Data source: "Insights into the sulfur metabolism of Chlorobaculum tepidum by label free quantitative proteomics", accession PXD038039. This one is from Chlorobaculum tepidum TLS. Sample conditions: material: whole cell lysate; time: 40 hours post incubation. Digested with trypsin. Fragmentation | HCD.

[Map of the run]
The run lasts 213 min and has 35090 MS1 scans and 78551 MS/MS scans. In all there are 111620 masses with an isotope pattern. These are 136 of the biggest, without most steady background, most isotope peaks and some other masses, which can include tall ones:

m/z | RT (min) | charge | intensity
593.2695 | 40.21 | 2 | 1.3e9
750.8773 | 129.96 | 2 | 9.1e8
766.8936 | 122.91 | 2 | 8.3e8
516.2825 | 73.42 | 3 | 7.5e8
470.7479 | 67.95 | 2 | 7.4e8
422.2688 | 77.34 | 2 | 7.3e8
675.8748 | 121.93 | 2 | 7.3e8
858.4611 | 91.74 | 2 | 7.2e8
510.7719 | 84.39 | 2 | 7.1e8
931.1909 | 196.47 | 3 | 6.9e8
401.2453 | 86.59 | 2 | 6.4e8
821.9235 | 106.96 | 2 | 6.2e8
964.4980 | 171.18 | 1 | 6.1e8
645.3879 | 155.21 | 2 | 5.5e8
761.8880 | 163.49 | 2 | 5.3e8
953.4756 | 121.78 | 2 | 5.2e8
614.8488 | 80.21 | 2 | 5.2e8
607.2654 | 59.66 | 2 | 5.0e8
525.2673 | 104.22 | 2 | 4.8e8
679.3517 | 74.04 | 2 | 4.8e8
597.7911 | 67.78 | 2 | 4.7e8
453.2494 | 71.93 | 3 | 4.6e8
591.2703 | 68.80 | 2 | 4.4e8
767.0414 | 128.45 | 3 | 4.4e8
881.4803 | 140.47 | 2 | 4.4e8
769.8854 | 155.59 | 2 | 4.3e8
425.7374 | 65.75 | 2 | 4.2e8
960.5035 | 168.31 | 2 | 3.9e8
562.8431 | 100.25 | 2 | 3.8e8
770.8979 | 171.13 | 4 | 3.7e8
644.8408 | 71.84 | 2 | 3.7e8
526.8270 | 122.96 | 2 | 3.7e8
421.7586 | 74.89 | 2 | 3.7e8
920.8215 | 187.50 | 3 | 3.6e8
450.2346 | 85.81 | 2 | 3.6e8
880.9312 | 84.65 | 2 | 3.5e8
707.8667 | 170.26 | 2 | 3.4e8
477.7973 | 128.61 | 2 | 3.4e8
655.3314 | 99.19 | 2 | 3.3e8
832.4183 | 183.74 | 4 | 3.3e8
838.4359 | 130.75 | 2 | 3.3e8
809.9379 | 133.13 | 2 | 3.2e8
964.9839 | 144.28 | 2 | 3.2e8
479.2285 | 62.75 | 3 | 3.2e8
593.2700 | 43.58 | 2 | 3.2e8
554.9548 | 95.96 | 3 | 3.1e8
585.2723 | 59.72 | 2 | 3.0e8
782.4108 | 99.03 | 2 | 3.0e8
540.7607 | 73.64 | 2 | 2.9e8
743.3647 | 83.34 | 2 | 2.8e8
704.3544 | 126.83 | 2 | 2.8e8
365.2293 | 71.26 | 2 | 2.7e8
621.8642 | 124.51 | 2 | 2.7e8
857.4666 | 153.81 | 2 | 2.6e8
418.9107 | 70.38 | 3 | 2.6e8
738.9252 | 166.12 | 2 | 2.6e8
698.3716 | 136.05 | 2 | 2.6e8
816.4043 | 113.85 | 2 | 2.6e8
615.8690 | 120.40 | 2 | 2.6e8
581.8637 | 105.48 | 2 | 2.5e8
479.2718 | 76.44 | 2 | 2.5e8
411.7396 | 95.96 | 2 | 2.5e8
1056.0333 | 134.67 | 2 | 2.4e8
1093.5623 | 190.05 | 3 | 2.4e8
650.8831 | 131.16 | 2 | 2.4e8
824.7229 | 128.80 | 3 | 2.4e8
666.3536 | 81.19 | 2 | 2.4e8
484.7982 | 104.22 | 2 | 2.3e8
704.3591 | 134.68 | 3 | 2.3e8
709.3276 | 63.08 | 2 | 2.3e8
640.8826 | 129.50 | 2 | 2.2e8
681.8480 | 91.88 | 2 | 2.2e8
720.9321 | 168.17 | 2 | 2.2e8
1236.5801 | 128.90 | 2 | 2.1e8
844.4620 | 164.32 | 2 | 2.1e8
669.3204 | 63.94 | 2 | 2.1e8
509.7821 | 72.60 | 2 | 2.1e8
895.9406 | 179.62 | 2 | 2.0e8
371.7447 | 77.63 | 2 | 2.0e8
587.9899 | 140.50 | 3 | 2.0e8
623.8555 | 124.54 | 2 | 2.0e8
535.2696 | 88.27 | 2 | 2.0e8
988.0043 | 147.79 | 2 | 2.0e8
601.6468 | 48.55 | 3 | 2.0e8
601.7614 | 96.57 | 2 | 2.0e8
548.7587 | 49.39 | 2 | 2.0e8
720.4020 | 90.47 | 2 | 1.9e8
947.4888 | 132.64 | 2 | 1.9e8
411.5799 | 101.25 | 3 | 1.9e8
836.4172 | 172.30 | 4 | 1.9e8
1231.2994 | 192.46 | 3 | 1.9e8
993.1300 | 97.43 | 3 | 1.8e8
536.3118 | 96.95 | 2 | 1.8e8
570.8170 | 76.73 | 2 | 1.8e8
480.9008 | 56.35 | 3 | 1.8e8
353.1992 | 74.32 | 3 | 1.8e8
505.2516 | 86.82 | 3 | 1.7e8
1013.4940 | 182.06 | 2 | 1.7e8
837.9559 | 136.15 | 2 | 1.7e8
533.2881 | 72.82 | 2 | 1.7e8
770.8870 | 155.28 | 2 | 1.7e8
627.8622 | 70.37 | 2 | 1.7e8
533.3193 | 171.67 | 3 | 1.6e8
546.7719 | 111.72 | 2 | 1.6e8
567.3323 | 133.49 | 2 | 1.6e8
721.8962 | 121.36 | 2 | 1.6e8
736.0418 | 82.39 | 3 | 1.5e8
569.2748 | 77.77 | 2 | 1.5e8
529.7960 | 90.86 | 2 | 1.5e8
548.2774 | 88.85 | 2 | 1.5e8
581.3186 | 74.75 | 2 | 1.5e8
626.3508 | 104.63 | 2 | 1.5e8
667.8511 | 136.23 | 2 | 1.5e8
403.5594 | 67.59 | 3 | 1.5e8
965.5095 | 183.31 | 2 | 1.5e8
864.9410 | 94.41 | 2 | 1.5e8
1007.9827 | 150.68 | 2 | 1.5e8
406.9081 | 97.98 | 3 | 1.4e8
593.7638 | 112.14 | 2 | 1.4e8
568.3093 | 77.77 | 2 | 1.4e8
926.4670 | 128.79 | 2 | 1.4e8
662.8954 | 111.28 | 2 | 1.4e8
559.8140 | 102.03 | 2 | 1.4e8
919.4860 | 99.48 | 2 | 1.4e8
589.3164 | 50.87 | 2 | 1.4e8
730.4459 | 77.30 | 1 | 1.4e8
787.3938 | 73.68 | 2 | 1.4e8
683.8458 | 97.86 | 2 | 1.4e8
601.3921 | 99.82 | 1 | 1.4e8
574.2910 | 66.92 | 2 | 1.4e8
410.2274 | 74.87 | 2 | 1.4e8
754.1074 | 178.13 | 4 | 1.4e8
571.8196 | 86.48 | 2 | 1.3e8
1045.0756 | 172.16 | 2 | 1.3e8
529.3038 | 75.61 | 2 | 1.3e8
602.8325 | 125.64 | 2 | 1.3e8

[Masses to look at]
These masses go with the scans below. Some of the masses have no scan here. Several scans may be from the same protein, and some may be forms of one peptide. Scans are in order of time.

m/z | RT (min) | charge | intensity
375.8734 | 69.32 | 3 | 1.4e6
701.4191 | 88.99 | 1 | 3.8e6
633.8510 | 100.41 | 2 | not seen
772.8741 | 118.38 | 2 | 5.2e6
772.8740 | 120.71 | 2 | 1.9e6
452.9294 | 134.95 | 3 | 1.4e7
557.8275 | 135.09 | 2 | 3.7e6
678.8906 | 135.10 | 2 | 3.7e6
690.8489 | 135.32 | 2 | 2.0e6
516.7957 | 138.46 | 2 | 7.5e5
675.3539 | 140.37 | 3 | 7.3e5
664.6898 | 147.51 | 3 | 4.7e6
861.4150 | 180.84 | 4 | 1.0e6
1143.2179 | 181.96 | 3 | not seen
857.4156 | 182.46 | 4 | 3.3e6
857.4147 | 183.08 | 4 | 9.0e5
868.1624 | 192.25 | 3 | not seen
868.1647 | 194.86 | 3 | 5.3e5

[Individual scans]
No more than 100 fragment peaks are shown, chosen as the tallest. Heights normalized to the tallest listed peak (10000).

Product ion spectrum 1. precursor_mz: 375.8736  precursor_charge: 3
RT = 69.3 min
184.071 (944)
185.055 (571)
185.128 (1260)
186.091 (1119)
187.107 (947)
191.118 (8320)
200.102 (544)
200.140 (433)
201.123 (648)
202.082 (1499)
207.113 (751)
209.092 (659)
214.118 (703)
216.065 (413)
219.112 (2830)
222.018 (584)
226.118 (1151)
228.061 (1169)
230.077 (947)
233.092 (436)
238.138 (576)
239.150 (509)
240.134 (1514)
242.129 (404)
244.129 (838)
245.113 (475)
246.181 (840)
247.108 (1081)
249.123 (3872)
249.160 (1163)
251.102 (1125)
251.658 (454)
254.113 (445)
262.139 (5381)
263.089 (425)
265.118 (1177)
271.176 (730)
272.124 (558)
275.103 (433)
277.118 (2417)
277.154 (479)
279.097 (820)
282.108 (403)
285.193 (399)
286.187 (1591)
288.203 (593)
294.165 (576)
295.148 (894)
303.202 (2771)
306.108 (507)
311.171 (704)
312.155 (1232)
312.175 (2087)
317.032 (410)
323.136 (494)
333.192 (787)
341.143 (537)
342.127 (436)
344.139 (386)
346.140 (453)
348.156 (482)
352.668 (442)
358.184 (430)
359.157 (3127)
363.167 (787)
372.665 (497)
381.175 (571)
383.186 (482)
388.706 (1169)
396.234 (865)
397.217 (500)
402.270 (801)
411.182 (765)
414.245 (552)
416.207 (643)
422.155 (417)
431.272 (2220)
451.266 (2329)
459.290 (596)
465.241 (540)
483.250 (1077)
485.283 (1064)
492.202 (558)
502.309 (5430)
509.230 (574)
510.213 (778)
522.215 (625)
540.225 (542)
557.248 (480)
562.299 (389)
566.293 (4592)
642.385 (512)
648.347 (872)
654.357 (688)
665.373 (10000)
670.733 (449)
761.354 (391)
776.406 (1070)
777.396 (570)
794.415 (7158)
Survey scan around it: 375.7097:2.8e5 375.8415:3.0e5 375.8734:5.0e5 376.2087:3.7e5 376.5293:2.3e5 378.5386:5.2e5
Matched peaks:
b2: 185.13
y4^2+: 251.66
y2-NH3: 286.19
y5^2+: 333.19
int AFE: 348.16
int YAQ: 363.17
y6-H2O^2+: 388.71
y3-NH3: 414.25
y3: 431.27
y4-NH3: 485.28
y4: 502.31
y5-NH3: 648.35
y5: 665.37
y6-H2O: 776.41
y6-NH3: 777.40
y6: 794.42
Peptide: LAFEYAQKR
How sure: 0.99
From: 3-isopropylmalate dehydrogenase (leuB, P59028)

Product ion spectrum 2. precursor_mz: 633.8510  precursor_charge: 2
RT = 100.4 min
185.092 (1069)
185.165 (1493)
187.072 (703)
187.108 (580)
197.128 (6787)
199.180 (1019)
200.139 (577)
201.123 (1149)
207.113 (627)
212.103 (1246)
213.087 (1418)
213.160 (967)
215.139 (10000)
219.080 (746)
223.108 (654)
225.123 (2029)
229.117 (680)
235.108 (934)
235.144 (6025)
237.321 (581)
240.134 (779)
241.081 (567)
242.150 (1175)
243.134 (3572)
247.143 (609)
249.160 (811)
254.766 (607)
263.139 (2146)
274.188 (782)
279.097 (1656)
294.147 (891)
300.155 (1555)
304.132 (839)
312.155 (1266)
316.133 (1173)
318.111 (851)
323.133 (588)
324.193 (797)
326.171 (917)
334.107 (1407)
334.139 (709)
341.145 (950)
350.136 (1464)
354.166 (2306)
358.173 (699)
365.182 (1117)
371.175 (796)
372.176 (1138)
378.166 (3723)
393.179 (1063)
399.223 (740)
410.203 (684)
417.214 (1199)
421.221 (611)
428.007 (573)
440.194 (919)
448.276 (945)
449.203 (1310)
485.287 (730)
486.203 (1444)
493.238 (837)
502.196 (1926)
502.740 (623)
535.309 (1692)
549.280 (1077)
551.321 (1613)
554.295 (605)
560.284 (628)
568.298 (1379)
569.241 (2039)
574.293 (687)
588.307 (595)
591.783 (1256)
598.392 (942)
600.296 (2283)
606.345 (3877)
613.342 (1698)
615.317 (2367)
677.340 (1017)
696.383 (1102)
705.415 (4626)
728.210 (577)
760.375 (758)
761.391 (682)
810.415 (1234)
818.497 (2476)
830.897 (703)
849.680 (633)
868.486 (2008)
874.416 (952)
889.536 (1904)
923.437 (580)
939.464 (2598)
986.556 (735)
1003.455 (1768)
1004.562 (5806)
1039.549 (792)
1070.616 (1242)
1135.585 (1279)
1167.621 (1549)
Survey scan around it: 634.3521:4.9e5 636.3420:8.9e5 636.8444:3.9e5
Matched peaks:
a2: 235.14
b2: 263.14
int DAL: 300.16
int YDA: 350.14
b3: 378.17
int DALV: 399.22
y4: 448.28
b4: 449.20
y5: 535.31
y6: 606.35
y7: 705.42
y8: 818.50
y9: 889.54
y10-H2O: 986.56
y10: 1004.56
y11: 1167.62
Peptide: VYDALVASSTLK
How sure: 0.99
From: 3-isopropylmalate dehydrogenase (leuB, P59028)

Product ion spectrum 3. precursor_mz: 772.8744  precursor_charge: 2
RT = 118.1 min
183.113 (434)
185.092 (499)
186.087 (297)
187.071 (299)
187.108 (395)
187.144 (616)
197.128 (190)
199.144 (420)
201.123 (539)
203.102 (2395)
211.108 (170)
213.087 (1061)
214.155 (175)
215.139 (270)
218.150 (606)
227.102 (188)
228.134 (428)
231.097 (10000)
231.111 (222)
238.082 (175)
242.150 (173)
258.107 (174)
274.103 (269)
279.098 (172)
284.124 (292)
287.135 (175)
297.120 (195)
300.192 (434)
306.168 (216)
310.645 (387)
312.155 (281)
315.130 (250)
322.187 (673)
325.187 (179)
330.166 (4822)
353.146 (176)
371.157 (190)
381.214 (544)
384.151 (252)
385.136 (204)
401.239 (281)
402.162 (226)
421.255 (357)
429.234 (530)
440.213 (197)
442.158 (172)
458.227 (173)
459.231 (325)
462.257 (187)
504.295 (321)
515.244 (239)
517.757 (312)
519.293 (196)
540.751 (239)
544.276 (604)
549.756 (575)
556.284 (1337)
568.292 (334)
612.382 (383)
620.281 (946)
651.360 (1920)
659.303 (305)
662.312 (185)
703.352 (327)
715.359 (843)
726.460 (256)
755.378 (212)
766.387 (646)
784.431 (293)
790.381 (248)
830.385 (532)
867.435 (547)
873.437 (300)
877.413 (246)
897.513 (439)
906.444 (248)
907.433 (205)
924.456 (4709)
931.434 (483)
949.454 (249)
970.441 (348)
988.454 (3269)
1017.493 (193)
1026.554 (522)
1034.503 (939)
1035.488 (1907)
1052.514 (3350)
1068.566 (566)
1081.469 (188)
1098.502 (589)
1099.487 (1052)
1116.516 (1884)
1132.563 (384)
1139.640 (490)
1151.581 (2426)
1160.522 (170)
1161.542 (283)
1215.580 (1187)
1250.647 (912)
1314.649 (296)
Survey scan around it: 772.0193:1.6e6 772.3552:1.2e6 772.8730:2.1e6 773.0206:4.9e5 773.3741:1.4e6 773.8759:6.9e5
Matched peaks:
int QG: 186.09
int VV: 199.14
a2: 203.10
b2-H2O: 213.09
int VQ: 228.13
b2: 231.10
int GTD: 274.10
int QGT: 287.14
b3-H2O: 312.16
y2: 322.19
b3: 330.17
a4: 401.24
int QGTD: 402.16
y3: 421.26
b4: 429.23
y4-CH4SO: 504.30
y9-H2O^2+: 549.76
y4: 568.29
y5-CH4SO: 651.36
b7: 715.36
y6-CH4SO: 766.39
b8: 830.39
y7-CH4SO: 867.44
y8-CH4SO: 924.46
y7: 931.43
y8-H2O: 970.44
y8: 988.45
y9-CH4SO: 1052.51
y9-H2O: 1098.50
y9-NH3: 1099.49
y9: 1116.52
y10-CH4SO: 1151.58
y10: 1215.58
y11-CH4SO: 1250.65
y11: 1314.65
Peptide: TEVVQGTDFM(+15.99)VFR
How sure: 0.99
From: 3-isopropylmalate dehydrogenase (leuB, P59028)

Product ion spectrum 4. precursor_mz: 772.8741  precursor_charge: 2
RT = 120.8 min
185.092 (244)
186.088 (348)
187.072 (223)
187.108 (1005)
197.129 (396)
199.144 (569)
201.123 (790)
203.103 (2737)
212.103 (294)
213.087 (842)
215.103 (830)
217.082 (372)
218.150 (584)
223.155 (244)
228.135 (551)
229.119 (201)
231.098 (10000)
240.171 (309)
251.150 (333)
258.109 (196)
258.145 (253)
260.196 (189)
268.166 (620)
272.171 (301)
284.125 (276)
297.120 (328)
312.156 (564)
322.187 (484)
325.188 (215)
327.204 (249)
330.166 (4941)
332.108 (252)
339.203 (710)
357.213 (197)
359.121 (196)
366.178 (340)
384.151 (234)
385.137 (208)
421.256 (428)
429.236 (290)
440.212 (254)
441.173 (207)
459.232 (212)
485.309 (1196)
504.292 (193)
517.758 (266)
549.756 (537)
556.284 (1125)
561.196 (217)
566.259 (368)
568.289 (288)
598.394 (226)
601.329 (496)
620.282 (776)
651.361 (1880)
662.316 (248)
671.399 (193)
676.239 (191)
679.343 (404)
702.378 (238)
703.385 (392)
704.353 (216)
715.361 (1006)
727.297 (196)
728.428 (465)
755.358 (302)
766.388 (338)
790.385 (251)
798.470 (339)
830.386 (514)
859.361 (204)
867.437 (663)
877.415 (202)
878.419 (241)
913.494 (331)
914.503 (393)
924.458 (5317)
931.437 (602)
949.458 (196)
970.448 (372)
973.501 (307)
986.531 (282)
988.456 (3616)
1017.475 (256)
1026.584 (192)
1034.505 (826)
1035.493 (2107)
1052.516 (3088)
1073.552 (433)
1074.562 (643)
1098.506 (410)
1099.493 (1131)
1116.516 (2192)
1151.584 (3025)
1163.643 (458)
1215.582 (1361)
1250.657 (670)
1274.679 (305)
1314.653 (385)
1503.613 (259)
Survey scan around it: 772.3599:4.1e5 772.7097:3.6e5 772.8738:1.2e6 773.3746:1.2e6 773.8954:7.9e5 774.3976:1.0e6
Same precursor as scan 3, but 3 min later. Recurring here: that scan's y2, y3, y4, y7, y8, y9, y10 and y11.
Matched peaks:
int QG: 186.09
int VV: 199.14
int EV-CO: 201.12
a2: 203.10
b2-H2O: 213.09
int TD: 217.08
int VQ: 228.14
int EV: 229.12
b2: 231.10
b3-H2O: 312.16
y2: 322.19
int VVQ: 327.20
b3: 330.17
y3: 421.26
b4: 429.24
y4-CH4SO: 504.29
y9-H2O^2+: 549.76
y4: 568.29
y5-CH4SO: 651.36
b7: 715.36
y6-CH4SO: 766.39
b8: 830.39
y7-CH4SO: 867.44
y8-CH4SO: 924.46
y7: 931.44
y8-H2O: 970.45
y8: 988.46
y9-CH4SO: 1052.52
y9-H2O: 1098.51
y9-NH3: 1099.49
y9: 1116.52
y10-CH4SO: 1151.58
y10: 1215.58
y11-CH4SO: 1250.66
y11: 1314.65
Peptide: TEVVQGTDFM(+15.99)VFR
How sure: 0.99
From: 3-isopropylmalate dehydrogenase (leuB, P59028)

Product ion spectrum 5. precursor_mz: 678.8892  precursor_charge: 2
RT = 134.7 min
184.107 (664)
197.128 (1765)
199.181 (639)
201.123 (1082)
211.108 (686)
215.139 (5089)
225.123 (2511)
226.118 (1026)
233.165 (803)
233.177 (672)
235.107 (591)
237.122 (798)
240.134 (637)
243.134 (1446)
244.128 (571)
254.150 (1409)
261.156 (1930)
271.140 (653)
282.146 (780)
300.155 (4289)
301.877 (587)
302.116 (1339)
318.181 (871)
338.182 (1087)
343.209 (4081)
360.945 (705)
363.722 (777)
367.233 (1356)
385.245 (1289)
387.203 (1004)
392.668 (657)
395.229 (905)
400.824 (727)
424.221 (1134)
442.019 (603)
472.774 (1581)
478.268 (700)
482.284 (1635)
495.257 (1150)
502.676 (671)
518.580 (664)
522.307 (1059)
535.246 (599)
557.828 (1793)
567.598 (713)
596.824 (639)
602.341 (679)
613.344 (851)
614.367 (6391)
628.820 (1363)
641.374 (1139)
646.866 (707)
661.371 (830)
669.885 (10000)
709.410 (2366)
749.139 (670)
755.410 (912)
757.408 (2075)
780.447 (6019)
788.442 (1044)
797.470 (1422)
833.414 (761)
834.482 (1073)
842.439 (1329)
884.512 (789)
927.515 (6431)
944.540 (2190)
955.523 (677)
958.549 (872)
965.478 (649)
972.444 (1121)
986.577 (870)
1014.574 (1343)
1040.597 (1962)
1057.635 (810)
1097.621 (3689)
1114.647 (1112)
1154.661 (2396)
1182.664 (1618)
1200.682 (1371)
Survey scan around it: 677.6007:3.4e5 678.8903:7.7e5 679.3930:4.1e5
Matched peaks:
a2: 215.14
b2-H2O: 225.12
b2: 243.13
b3-H2O: 282.15
b3: 300.16
int GLF: 318.18
y3: 343.21
y6^2+: 363.72
b4-H2O: 395.23
y8^2+: 472.77
y4-NH3: 482.28
y10^2+: 557.83
y11^2+: 614.37
precursor-H2O^2+: 669.89
y6-NH3: 709.41
y7-NH3: 780.45
y7: 797.47
y8-NH3: 927.52
y8: 944.54
a9: 986.58
b9: 1014.57
y9-NH3: 1040.60
y9: 1057.64
y10-NH3: 1097.62
y10: 1114.65
a11: 1154.66
b11: 1182.66
Peptide: ELGLFANLRPAR
How sure: 0.99
From: 3-isopropylmalate dehydrogenase (leuB, P59028)

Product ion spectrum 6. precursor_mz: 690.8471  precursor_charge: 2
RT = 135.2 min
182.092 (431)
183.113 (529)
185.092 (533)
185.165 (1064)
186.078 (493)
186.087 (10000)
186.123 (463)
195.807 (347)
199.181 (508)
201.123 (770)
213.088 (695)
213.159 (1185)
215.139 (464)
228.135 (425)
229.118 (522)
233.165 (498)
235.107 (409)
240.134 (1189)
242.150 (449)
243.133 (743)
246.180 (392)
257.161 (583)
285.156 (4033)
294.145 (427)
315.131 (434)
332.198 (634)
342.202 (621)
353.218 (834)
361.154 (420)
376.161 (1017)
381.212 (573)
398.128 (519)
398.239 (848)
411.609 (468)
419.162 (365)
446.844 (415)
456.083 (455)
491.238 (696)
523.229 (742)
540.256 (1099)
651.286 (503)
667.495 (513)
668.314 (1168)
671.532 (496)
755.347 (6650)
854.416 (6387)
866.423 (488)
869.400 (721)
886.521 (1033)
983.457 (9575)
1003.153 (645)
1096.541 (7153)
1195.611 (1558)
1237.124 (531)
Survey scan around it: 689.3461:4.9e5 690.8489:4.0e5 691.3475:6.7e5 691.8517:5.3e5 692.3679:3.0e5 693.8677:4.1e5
Matched peaks:
int VL-CO: 185.17
b2: 186.09
int EV-CO: 201.12
int VL: 213.16
int LE-CO: 215.14
int EV: 229.12
int LE: 243.13
a3: 257.16
b3: 285.16
int VLE: 342.20
y2-NH3: 376.16
b4-NH3: 381.21
b4: 398.24
y3-NH3: 523.23
y3: 540.26
y4-NH3: 651.29
y4: 668.31
y5: 755.35
y6: 854.42
y7: 983.46
y8: 1096.54
y9: 1195.61
Peptide: ANVLEVSQFW(+31.99)R
How sure: 0.85
From: 3-isopropylmalate dehydrogenase (leuB, P59028)

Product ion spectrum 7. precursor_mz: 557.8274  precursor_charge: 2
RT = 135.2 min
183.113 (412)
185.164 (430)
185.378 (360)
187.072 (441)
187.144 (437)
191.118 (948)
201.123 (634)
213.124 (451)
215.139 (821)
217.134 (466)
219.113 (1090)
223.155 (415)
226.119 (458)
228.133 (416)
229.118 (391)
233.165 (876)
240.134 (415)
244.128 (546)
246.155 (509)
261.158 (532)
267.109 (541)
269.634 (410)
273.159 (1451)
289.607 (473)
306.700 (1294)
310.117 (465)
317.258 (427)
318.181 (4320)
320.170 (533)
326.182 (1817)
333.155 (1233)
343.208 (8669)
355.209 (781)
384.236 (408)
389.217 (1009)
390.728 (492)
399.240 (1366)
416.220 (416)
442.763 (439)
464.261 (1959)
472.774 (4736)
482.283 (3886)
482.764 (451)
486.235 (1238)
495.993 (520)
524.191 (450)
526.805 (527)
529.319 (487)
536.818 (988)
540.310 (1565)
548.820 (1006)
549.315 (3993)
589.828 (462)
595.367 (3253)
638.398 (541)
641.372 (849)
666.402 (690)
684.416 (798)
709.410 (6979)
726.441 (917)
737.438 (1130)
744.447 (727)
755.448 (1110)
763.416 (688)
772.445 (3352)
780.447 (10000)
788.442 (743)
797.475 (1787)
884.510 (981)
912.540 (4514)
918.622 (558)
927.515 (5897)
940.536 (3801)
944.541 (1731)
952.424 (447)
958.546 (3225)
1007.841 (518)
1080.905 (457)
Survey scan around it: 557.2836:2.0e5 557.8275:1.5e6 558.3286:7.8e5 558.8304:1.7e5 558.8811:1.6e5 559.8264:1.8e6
Compared with scan 5, the neutral mass is about 242.12 Da lighter. The two peak together, so the shorter may have broken off the longer in the ion source. Shared peaks include that scan's y3, y7, y8 and y8^2+. Shifted by that mass: that scan's b9 to 772.45 (b7 here), b11 to 940.54 (b9 here).
Matched peaks:
int FA-CO: 191.12
int FA: 219.11
int NL: 228.13
int LF-CO: 233.17
y2: 246.16
int LF: 261.16
y5^2+: 306.70
b3: 318.18
y3-NH3: 326.18
int FAN: 333.16
y3: 343.21
y6-NH3^2+: 355.21
int NLR: 384.24
b4: 389.22
y7-NH3^2+: 390.73
y7^2+: 399.24
y8-NH3^2+: 464.26
y8^2+: 472.77
y4-NH3: 482.28
b5-NH3: 486.24
y9^2+: 529.32
precursor-H2O^2+: 548.82
precursor-NH3^2+: 549.32
y5-NH3: 595.37
y6-NH3: 709.41
y6: 726.44
a7: 744.45
b7: 772.45
y7-NH3: 780.45
y7: 797.48
a9: 912.54
y8-NH3: 927.52
b9: 940.54
y8: 944.54
Peptide: GLFANLRPAR
How sure: 0.99
From: 3-isopropylmalate dehydrogenase (leuB, P59028)

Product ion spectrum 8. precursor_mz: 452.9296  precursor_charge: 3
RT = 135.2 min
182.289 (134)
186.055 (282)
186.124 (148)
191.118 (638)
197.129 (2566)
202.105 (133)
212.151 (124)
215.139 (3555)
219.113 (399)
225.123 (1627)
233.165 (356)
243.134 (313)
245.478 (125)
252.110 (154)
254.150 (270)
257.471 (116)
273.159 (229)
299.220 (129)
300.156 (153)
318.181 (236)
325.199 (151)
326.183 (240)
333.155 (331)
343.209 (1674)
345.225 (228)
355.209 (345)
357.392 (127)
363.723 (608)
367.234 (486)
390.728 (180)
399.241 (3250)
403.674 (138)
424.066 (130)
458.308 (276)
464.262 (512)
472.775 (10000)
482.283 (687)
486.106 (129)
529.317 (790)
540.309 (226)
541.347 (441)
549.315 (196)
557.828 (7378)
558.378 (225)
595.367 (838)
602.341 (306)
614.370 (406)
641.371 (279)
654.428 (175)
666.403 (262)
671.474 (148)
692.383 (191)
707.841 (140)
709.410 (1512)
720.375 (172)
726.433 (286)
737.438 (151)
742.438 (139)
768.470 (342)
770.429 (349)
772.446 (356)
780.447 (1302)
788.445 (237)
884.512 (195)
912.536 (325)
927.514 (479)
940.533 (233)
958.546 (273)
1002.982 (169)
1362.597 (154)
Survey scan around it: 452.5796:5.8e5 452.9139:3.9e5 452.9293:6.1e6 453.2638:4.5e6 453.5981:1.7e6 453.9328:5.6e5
Same neutral mass as scan 5, in a different charge state. Recurring here: scan 5's b2, b3, y3, y6^2+, y8^2+, y10^2+ and y11^2+.
Matched peaks:
int FA-CO: 191.12
a2: 215.14
int FA: 219.11
b2-H2O: 225.12
b2: 243.13
b3: 300.16
int GLF: 318.18
y3-H2O: 325.20
y3-NH3: 326.18
int FAN: 333.16
y3: 343.21
y6-NH3^2+: 355.21
y6^2+: 363.72
y7-NH3^2+: 390.73
y7^2+: 399.24
y8-NH3^2+: 464.26
y8^2+: 472.78
y4-NH3: 482.28
y9^2+: 529.32
y10-NH3^2+: 549.32
y10^2+: 557.83
y5-NH3: 595.37
y11^2+: 614.37
y6-NH3: 709.41
y6: 726.43
y7-NH3: 780.45
y8-NH3: 927.51
Peptide: ELGLFANLRPAR
How sure: 0.99
From: 3-isopropylmalate dehydrogenase (leuB, P59028)

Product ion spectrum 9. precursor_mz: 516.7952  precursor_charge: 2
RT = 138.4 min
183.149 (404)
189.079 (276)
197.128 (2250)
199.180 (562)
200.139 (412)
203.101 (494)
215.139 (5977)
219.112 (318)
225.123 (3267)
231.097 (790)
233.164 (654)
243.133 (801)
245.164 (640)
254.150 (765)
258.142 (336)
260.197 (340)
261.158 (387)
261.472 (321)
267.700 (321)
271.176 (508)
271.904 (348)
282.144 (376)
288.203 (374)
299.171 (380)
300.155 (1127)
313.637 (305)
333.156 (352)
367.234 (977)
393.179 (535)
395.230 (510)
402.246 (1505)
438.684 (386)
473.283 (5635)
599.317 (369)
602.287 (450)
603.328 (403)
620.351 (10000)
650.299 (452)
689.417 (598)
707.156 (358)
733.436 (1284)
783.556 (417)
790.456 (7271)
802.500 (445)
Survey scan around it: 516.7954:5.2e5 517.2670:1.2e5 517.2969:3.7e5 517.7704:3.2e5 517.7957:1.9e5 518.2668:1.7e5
Compared with scan 5, this peptide measures about 324.19 Da lighter. The peaks in common include that scan's b2 and b3. Moved by the same mass: scan 5's y7 to 473.28 (y4 here), y8 to 620.35 (y5 here), y9 to 733.44 (y6 here), y10 to 790.46 (y7 here).
Matched peaks:
a2: 215.14
int FA: 219.11
b2-H2O: 225.12
int LF-CO: 233.16
b2: 243.13
int LF: 261.16
y2-NH3: 271.18
b3-H2O: 282.14
y2: 288.20
int ANL: 299.17
b3: 300.16
int FAN: 333.16
b4-H2O: 395.23
y3: 402.25
y4: 473.28
y5-NH3: 603.33
y5: 620.35
y6: 733.44
y7: 790.46
Peptide: ELGLFANLR
How sure: 0.99
From: 3-isopropylmalate dehydrogenase (leuB, P59028)

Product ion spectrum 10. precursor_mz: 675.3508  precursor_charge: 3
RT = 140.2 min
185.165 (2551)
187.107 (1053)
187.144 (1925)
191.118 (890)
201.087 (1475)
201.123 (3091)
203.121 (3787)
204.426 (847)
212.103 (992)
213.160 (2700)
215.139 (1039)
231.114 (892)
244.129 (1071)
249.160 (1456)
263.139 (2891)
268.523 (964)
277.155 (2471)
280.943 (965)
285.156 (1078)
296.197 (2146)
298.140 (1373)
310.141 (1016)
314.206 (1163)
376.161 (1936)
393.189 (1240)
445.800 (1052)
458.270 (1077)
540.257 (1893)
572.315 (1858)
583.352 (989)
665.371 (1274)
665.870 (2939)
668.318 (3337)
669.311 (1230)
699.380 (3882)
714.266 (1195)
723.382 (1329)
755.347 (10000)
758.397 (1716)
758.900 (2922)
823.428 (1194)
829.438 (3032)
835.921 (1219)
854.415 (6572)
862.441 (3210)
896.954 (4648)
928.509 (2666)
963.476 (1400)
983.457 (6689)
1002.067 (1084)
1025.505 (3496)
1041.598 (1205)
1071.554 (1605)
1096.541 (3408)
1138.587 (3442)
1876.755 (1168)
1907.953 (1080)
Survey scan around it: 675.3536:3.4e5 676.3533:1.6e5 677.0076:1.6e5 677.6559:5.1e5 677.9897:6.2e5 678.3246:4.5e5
Against scan 6, the neutral mass is about 643.35 Da heavier. Shared peaks include that scan's y3, y4, y5, y6, y7 and y8. Moved by the same mass: that scan's b2 to 829.44 (b8 here), b3 to 928.51 (b9 here), b4 to 1041.60 (b10 here).
Matched peaks:
b2: 201.12
int ANV: 285.16
y2-NH3: 376.16
y2: 393.19
y3: 540.26
y4: 668.32
y5: 755.35
b8: 829.44
y6: 854.42
b9: 928.51
y7: 983.46
b10: 1041.60
y8: 1096.54
y16-NH3: 1907.95
Peptide: VTSIDKANVLEVSQFW(+31.99)R
How sure: 0.85
From: 3-isopropylmalate dehydrogenase (leuB, P59028)

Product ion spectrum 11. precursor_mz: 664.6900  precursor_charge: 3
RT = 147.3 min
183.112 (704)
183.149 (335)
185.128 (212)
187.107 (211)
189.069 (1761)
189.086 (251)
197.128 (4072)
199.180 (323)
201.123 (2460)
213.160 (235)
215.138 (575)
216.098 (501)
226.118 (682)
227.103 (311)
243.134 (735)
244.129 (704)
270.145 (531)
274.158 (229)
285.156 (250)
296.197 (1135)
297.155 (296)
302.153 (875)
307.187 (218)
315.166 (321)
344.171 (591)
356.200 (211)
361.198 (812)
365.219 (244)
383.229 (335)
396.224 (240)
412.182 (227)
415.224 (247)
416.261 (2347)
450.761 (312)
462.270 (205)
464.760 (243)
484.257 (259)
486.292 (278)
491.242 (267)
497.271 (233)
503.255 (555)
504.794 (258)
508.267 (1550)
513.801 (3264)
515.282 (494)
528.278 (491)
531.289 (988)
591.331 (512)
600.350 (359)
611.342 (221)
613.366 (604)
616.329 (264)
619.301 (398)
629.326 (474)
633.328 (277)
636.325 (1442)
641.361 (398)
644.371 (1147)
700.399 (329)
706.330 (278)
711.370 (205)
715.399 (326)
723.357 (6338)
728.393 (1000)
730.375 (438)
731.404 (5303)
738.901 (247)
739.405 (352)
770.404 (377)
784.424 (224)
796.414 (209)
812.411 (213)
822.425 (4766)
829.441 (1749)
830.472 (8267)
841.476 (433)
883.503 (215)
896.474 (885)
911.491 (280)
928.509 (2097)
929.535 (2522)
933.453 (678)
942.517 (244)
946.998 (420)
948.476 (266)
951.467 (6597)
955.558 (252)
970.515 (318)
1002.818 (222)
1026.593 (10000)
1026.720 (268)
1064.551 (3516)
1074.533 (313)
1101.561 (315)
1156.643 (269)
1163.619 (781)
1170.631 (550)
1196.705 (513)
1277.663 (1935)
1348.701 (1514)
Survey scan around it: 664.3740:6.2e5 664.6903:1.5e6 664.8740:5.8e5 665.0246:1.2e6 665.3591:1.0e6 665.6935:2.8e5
Compared with scan 10, the neutral mass is about 31.98 Da lighter. Shared peaks include scan 10's b2, b8 and b9. Shifted by that mass: scan 10's y2 to 361.20, y3 to 508.27, y4 to 636.33, y5 to 723.36, y6 to 822.43.
Matched peaks:
b2-H2O: 183.11
int VS: 187.11
int TS: 189.09
b2: 201.12
int VL: 213.16
int LE-CO: 215.14
int SQ: 216.10
int LE: 243.13
int DK: 244.13
b3-H2O: 270.15
int ANV: 285.16
int DKA: 315.17
y2-NH3: 344.17
y2: 361.20
b4-H2O: 383.23
b8^2+: 415.22
b9^2+: 464.76
y3-NH3: 491.24
y3: 508.27
y4-NH3: 619.30
y4: 636.33
y5-NH3: 706.33
b7: 715.40
y5: 723.36
y12^2+: 738.90
y12^2+ 13C: 739.41
y13^2+: 796.41
b8-NH3: 812.41
y6: 822.43
b8: 829.44
y15^2+: 896.47
b9-NH3: 911.49
b9: 928.51
y7-H2O: 933.45
y16^2+: 947.00
y7: 951.47
y8: 1064.55
y9: 1163.62
b11: 1170.63
y10: 1277.66
y11: 1348.70
Peptide: VTSIDKANVLEVSQFWR
How sure: 0.99
From: 3-isopropylmalate dehydrogenase (leuB, P59028)

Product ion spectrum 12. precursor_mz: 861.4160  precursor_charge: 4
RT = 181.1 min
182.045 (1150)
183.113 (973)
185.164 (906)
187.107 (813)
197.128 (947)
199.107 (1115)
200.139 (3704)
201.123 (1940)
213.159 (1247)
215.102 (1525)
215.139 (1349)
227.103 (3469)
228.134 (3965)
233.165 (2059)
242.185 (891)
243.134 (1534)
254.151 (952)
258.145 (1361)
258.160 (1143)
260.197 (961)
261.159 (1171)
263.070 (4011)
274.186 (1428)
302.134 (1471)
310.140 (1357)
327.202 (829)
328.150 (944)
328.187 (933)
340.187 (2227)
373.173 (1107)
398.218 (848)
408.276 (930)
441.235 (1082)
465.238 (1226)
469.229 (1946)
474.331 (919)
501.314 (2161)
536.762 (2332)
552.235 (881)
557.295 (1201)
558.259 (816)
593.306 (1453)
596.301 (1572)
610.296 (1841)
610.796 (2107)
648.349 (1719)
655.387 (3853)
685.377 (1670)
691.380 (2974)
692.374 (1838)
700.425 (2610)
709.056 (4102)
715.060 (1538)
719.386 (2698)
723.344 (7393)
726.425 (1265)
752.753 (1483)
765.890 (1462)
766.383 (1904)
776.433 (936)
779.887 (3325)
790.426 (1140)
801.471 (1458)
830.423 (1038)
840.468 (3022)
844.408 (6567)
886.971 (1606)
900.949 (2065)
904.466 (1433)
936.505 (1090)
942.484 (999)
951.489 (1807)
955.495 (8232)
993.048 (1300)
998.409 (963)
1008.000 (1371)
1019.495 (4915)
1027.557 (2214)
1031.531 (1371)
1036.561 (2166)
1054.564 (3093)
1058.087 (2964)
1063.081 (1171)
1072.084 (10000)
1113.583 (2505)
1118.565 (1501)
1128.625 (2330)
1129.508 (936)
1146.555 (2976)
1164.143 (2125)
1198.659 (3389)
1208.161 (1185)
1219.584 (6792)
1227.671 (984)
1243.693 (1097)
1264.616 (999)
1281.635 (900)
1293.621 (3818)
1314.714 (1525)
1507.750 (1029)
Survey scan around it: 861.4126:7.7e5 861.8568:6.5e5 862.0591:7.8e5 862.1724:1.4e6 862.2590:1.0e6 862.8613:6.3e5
Matched peaks:
a2: 200.14
b2: 228.13
y2: 274.19
b3: 327.20
int LVD: 328.19
int PEI: 340.19
int PEIE: 469.23
y4: 501.31
b9^2+: 536.76
b5: 593.31
b10^2+: 610.30
b10^2+ 13C: 610.80
y5: 648.35
y6-CH4SO: 655.39
b6: 692.37
y6: 719.39
b12^2+: 723.34
y7-CH4SO: 726.43
b13^2+: 779.89
y7: 790.43
y8-CH4SO: 840.47
b14^2+: 844.41
b15^2+: 900.95
y8: 904.47
y9-CH4SO: 955.50
b17^2+: 1008.00
y9: 1019.50
y10-CH4SO: 1054.56
y10: 1118.57
b10: 1219.58
y11: 1281.64
Peptide: NIVHEVHQDFPEIELVDM(+15.99)YVDNAAM(+15.99)QVVR
How sure: 0.99
From: 3-isopropylmalate dehydrogenase (leuB, P59028)

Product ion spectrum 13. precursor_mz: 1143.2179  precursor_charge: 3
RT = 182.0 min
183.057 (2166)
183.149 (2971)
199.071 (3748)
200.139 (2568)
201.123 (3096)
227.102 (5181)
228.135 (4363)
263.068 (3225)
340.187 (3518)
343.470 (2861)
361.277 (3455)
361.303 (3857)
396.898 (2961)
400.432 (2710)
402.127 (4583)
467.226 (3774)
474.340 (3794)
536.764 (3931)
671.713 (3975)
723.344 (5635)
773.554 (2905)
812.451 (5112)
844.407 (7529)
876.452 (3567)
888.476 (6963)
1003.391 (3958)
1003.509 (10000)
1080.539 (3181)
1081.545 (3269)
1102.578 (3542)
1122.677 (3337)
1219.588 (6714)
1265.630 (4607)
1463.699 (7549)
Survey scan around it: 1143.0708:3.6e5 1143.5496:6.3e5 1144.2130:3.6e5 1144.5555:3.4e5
Matched peaks:
a2: 200.14
int PE: 227.10
b2: 228.14
int DM(+15.99): 263.07
int PEI: 340.19
b9^2+: 536.76
b12^2+: 723.34
b14^2+: 844.41
y8: 888.48
y9: 1003.51
y10: 1102.58
b10: 1219.59
y11: 1265.63
b25^2+: 1463.70
Peptide: NIVHEVHQDFPEIELVDM(+15.99)YVDNAAMQVVR via the M+1 peak
How sure: 0.90
From: 3-isopropylmalate dehydrogenase (leuB, P59028)

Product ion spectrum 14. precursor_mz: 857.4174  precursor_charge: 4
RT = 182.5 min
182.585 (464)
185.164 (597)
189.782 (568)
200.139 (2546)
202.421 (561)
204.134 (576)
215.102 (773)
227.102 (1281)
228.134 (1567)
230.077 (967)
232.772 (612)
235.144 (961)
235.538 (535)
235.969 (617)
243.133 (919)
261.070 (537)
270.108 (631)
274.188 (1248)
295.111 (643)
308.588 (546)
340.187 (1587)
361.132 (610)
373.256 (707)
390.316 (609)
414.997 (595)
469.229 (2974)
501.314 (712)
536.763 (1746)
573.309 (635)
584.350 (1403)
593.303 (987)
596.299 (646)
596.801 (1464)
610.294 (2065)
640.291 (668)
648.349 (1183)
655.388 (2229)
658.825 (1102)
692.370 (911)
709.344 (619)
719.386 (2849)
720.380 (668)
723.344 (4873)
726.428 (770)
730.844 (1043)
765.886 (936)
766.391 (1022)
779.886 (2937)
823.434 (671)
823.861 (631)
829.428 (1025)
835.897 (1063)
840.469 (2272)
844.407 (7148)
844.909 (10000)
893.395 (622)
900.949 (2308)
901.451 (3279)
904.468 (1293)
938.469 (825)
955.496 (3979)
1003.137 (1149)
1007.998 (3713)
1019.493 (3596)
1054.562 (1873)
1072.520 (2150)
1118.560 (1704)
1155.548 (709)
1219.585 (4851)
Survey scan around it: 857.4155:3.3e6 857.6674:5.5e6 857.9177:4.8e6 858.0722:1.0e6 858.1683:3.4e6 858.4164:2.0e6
Compared with scan 12, the neutral mass is about 15.99 Da lighter. The peaks in common include scan 12's b17^2+, y2, y4, y5, y6, y8, y9 and y10.
Matched peaks:
a2: 200.14
int VD: 215.10
int PE: 227.10
b2: 228.13
int DN: 230.08
int EI: 243.13
y2: 274.19
int MY: 295.11
int PEI: 340.19
y3: 373.26
int PEIE: 469.23
y4: 501.31
b9^2+: 536.76
y5-CH4SO: 584.35
b5: 593.30
b10^2+: 610.29
y5: 648.35
y6-CH4SO: 655.39
b11^2+: 658.83
b6: 692.37
y6: 719.39
b12^2+: 723.34
y7-CH4SO: 726.43
b13^2+: 779.89
b7: 829.43
b14-NH3^2+: 835.90
y8-CH4SO: 840.47
b14^2+: 844.41
b14^2+ 13C: 844.91
b15^2+: 900.95
b15^2+ 13C: 901.45
y8: 904.47
y9-CH4SO: 955.50
b17^2+: 1008.00
y9: 1019.49
y10-CH4SO: 1054.56
b9: 1072.52
y10: 1118.56
b10: 1219.59
Peptide: NIVHEVHQDFPEIELVDMYVDNAAM(+15.99)QVVR
How sure: 0.99
From: 3-isopropylmalate dehydrogenase (leuB, P59028)

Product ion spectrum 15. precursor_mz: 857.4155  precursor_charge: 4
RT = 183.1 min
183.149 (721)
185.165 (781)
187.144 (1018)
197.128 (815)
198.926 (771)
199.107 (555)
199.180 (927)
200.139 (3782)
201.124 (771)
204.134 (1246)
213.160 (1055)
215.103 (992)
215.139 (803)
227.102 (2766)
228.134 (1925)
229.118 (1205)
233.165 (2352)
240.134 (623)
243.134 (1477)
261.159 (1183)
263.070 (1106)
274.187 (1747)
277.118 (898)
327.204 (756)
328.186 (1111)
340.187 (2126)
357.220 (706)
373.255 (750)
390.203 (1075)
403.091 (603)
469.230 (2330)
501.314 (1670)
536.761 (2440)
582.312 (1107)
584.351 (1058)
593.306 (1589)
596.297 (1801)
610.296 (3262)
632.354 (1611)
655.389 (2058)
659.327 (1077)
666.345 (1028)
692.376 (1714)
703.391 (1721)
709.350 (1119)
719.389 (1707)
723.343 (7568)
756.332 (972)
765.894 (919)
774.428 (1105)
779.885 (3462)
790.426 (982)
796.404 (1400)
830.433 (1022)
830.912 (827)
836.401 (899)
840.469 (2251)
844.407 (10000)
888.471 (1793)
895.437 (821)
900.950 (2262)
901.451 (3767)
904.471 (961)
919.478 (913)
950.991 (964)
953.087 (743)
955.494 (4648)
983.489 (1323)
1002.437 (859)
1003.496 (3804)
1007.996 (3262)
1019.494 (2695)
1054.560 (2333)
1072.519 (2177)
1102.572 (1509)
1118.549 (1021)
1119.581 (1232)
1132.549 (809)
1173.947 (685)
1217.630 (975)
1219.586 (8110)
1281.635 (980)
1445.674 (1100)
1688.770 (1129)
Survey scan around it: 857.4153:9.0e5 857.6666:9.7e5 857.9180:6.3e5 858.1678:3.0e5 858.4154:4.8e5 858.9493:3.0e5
Same precursor as scan 14. A modification may sit on another residue here, which would move the fragments between the two sites. Recurring here: scan 14's b12^2+, b13^2+, b14^2+, b15^2+, b17^2+, y2, y3 and y4.
Matched peaks:
int IV-CO: 185.17
int PE-CO: 199.11
a2: 200.14
int EV-CO: 201.12
int IV: 213.16
int VD: 215.10
int EI-CO: 215.14
int PE: 227.10
b2: 228.13
int EV: 229.12
int EI: 243.13
int DM(+15.99): 263.07
y2: 274.19
b3: 327.20
int LVD: 328.19
int PEI: 340.19
y3: 373.26
int PEIE: 469.23
y4: 501.31
b9^2+: 536.76
int PEIEL: 582.31
b5: 593.31
b10^2+: 610.30
y5: 632.35
b6: 692.38
y6: 703.39
b12^2+: 723.34
y7: 774.43
b13^2+: 779.89
b14^2+: 844.41
y8: 888.47
b15^2+: 900.95
b15^2+ 13C: 901.45
y9: 1003.50
b17^2+: 1008.00
b9: 1072.52
y10: 1102.57
b10: 1219.59
b12: 1445.67
Peptide: NIVHEVHQDFPEIELVDM(+15.99)YVDNAAMQVVR
How sure: 0.99
From: 3-isopropylmalate dehydrogenase (leuB, P59028)

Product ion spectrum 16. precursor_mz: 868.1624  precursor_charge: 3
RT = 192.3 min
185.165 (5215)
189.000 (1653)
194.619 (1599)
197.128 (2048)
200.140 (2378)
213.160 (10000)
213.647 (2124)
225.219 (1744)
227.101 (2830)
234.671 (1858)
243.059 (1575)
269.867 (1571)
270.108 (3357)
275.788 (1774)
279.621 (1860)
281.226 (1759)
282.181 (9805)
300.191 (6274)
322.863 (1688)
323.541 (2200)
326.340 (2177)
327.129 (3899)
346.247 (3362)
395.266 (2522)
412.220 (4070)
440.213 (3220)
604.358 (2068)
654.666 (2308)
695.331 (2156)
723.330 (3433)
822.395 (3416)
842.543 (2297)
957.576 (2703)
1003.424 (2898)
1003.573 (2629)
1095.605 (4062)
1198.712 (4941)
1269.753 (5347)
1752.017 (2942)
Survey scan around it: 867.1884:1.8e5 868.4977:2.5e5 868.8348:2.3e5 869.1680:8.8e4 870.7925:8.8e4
Matched peaks:
a2: 185.17
int AK: 200.14
b2: 213.16
int PE: 227.10
int PGD: 270.11
b3-H2O: 282.18
b3: 300.19
int PGDG: 327.13
y3: 346.25
b4-H2O: 395.27
int PGDGI: 440.21
y8: 842.54
y9: 957.58
y23^2+: 1095.61
y12: 1198.71
y13: 1269.75
Peptide: IVSIPGDGIGPEVVAGALDVLNAVAKK
How sure: 0.90
From: 3-isopropylmalate dehydrogenase (leuB, P59028)

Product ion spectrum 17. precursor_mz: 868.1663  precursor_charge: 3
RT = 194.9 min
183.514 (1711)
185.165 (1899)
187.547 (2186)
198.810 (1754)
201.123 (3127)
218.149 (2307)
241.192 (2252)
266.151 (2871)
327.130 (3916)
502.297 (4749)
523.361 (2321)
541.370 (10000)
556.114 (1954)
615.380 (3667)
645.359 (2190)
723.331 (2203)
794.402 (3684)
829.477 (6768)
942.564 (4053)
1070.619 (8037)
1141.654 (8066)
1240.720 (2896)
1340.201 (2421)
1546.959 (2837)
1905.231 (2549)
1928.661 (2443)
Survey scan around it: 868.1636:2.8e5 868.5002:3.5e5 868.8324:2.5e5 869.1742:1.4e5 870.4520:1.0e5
Matched peaks:
y2-NH3: 201.12
y2: 218.15
int PGDG: 327.13
y5: 502.30
b5-H2O: 523.36
b5: 541.37
y6: 615.38
y8: 829.48
y9: 942.56
y11: 1070.62
y12: 1141.65
y13: 1240.72
Peptide: KIVSIPGDGIGPEVVAGALDVLNAVAK
How sure: 0.90
From: 3-isopropylmalate dehydrogenase (leuB, P59028)

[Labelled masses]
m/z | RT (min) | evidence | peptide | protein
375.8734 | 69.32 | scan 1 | LAFEYAQKR | leuB
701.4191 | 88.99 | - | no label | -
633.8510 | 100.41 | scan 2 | VYDALVASSTLK | leuB
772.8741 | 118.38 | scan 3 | TEVVQGTDFM(+15.99)VFR | leuB
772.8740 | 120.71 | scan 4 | TEVVQGTDFM(+15.99)VFR | leuB
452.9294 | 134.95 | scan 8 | ELGLFANLRPAR | leuB
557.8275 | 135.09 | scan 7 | GLFANLRPAR | leuB
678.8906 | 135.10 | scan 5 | ELGLFANLRPAR | leuB
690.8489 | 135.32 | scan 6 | ANVLEVSQFW(+31.99)R | leuB
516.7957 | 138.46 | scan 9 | ELGLFANLR | leuB
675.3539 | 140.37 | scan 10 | VTSIDKANVLEVSQFW(+31.99)R | leuB
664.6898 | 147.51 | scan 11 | VTSIDKANVLEVSQFWR | leuB
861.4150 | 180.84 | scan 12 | NIVHEVHQDFPEIELVDM(+15.99)YVDNAAM(+15.99)QVVR | leuB
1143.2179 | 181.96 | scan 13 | NIVHEVHQDFPEIELVDM(+15.99)YVDNAAMQVVR via the M+1 peak | leuB
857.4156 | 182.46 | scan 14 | NIVHEVHQDFPEIELVDMYVDNAAM(+15.99)QVVR | leuB
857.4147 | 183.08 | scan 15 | NIVHEVHQDFPEIELVDM(+15.99)YVDNAAMQVVR | leuB
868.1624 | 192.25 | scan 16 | IVSIPGDGIGPEVVAGALDVLNAVAKK | leuB
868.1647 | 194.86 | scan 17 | KIVSIPGDGIGPEVVAGALDVLNAVAK | leuB

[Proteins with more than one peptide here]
- Scans 1, 2, 3, 4, 5, 6, 7, 8, 9, 10, 11, 12, 13, 14, 15, 16 and 17: 11 peptides of 3-isopropylmalate dehydrogenase (leuB, P59028). These scans cover residues 4-31, 98-134, 170-178 and 183-228 of its 352 residues.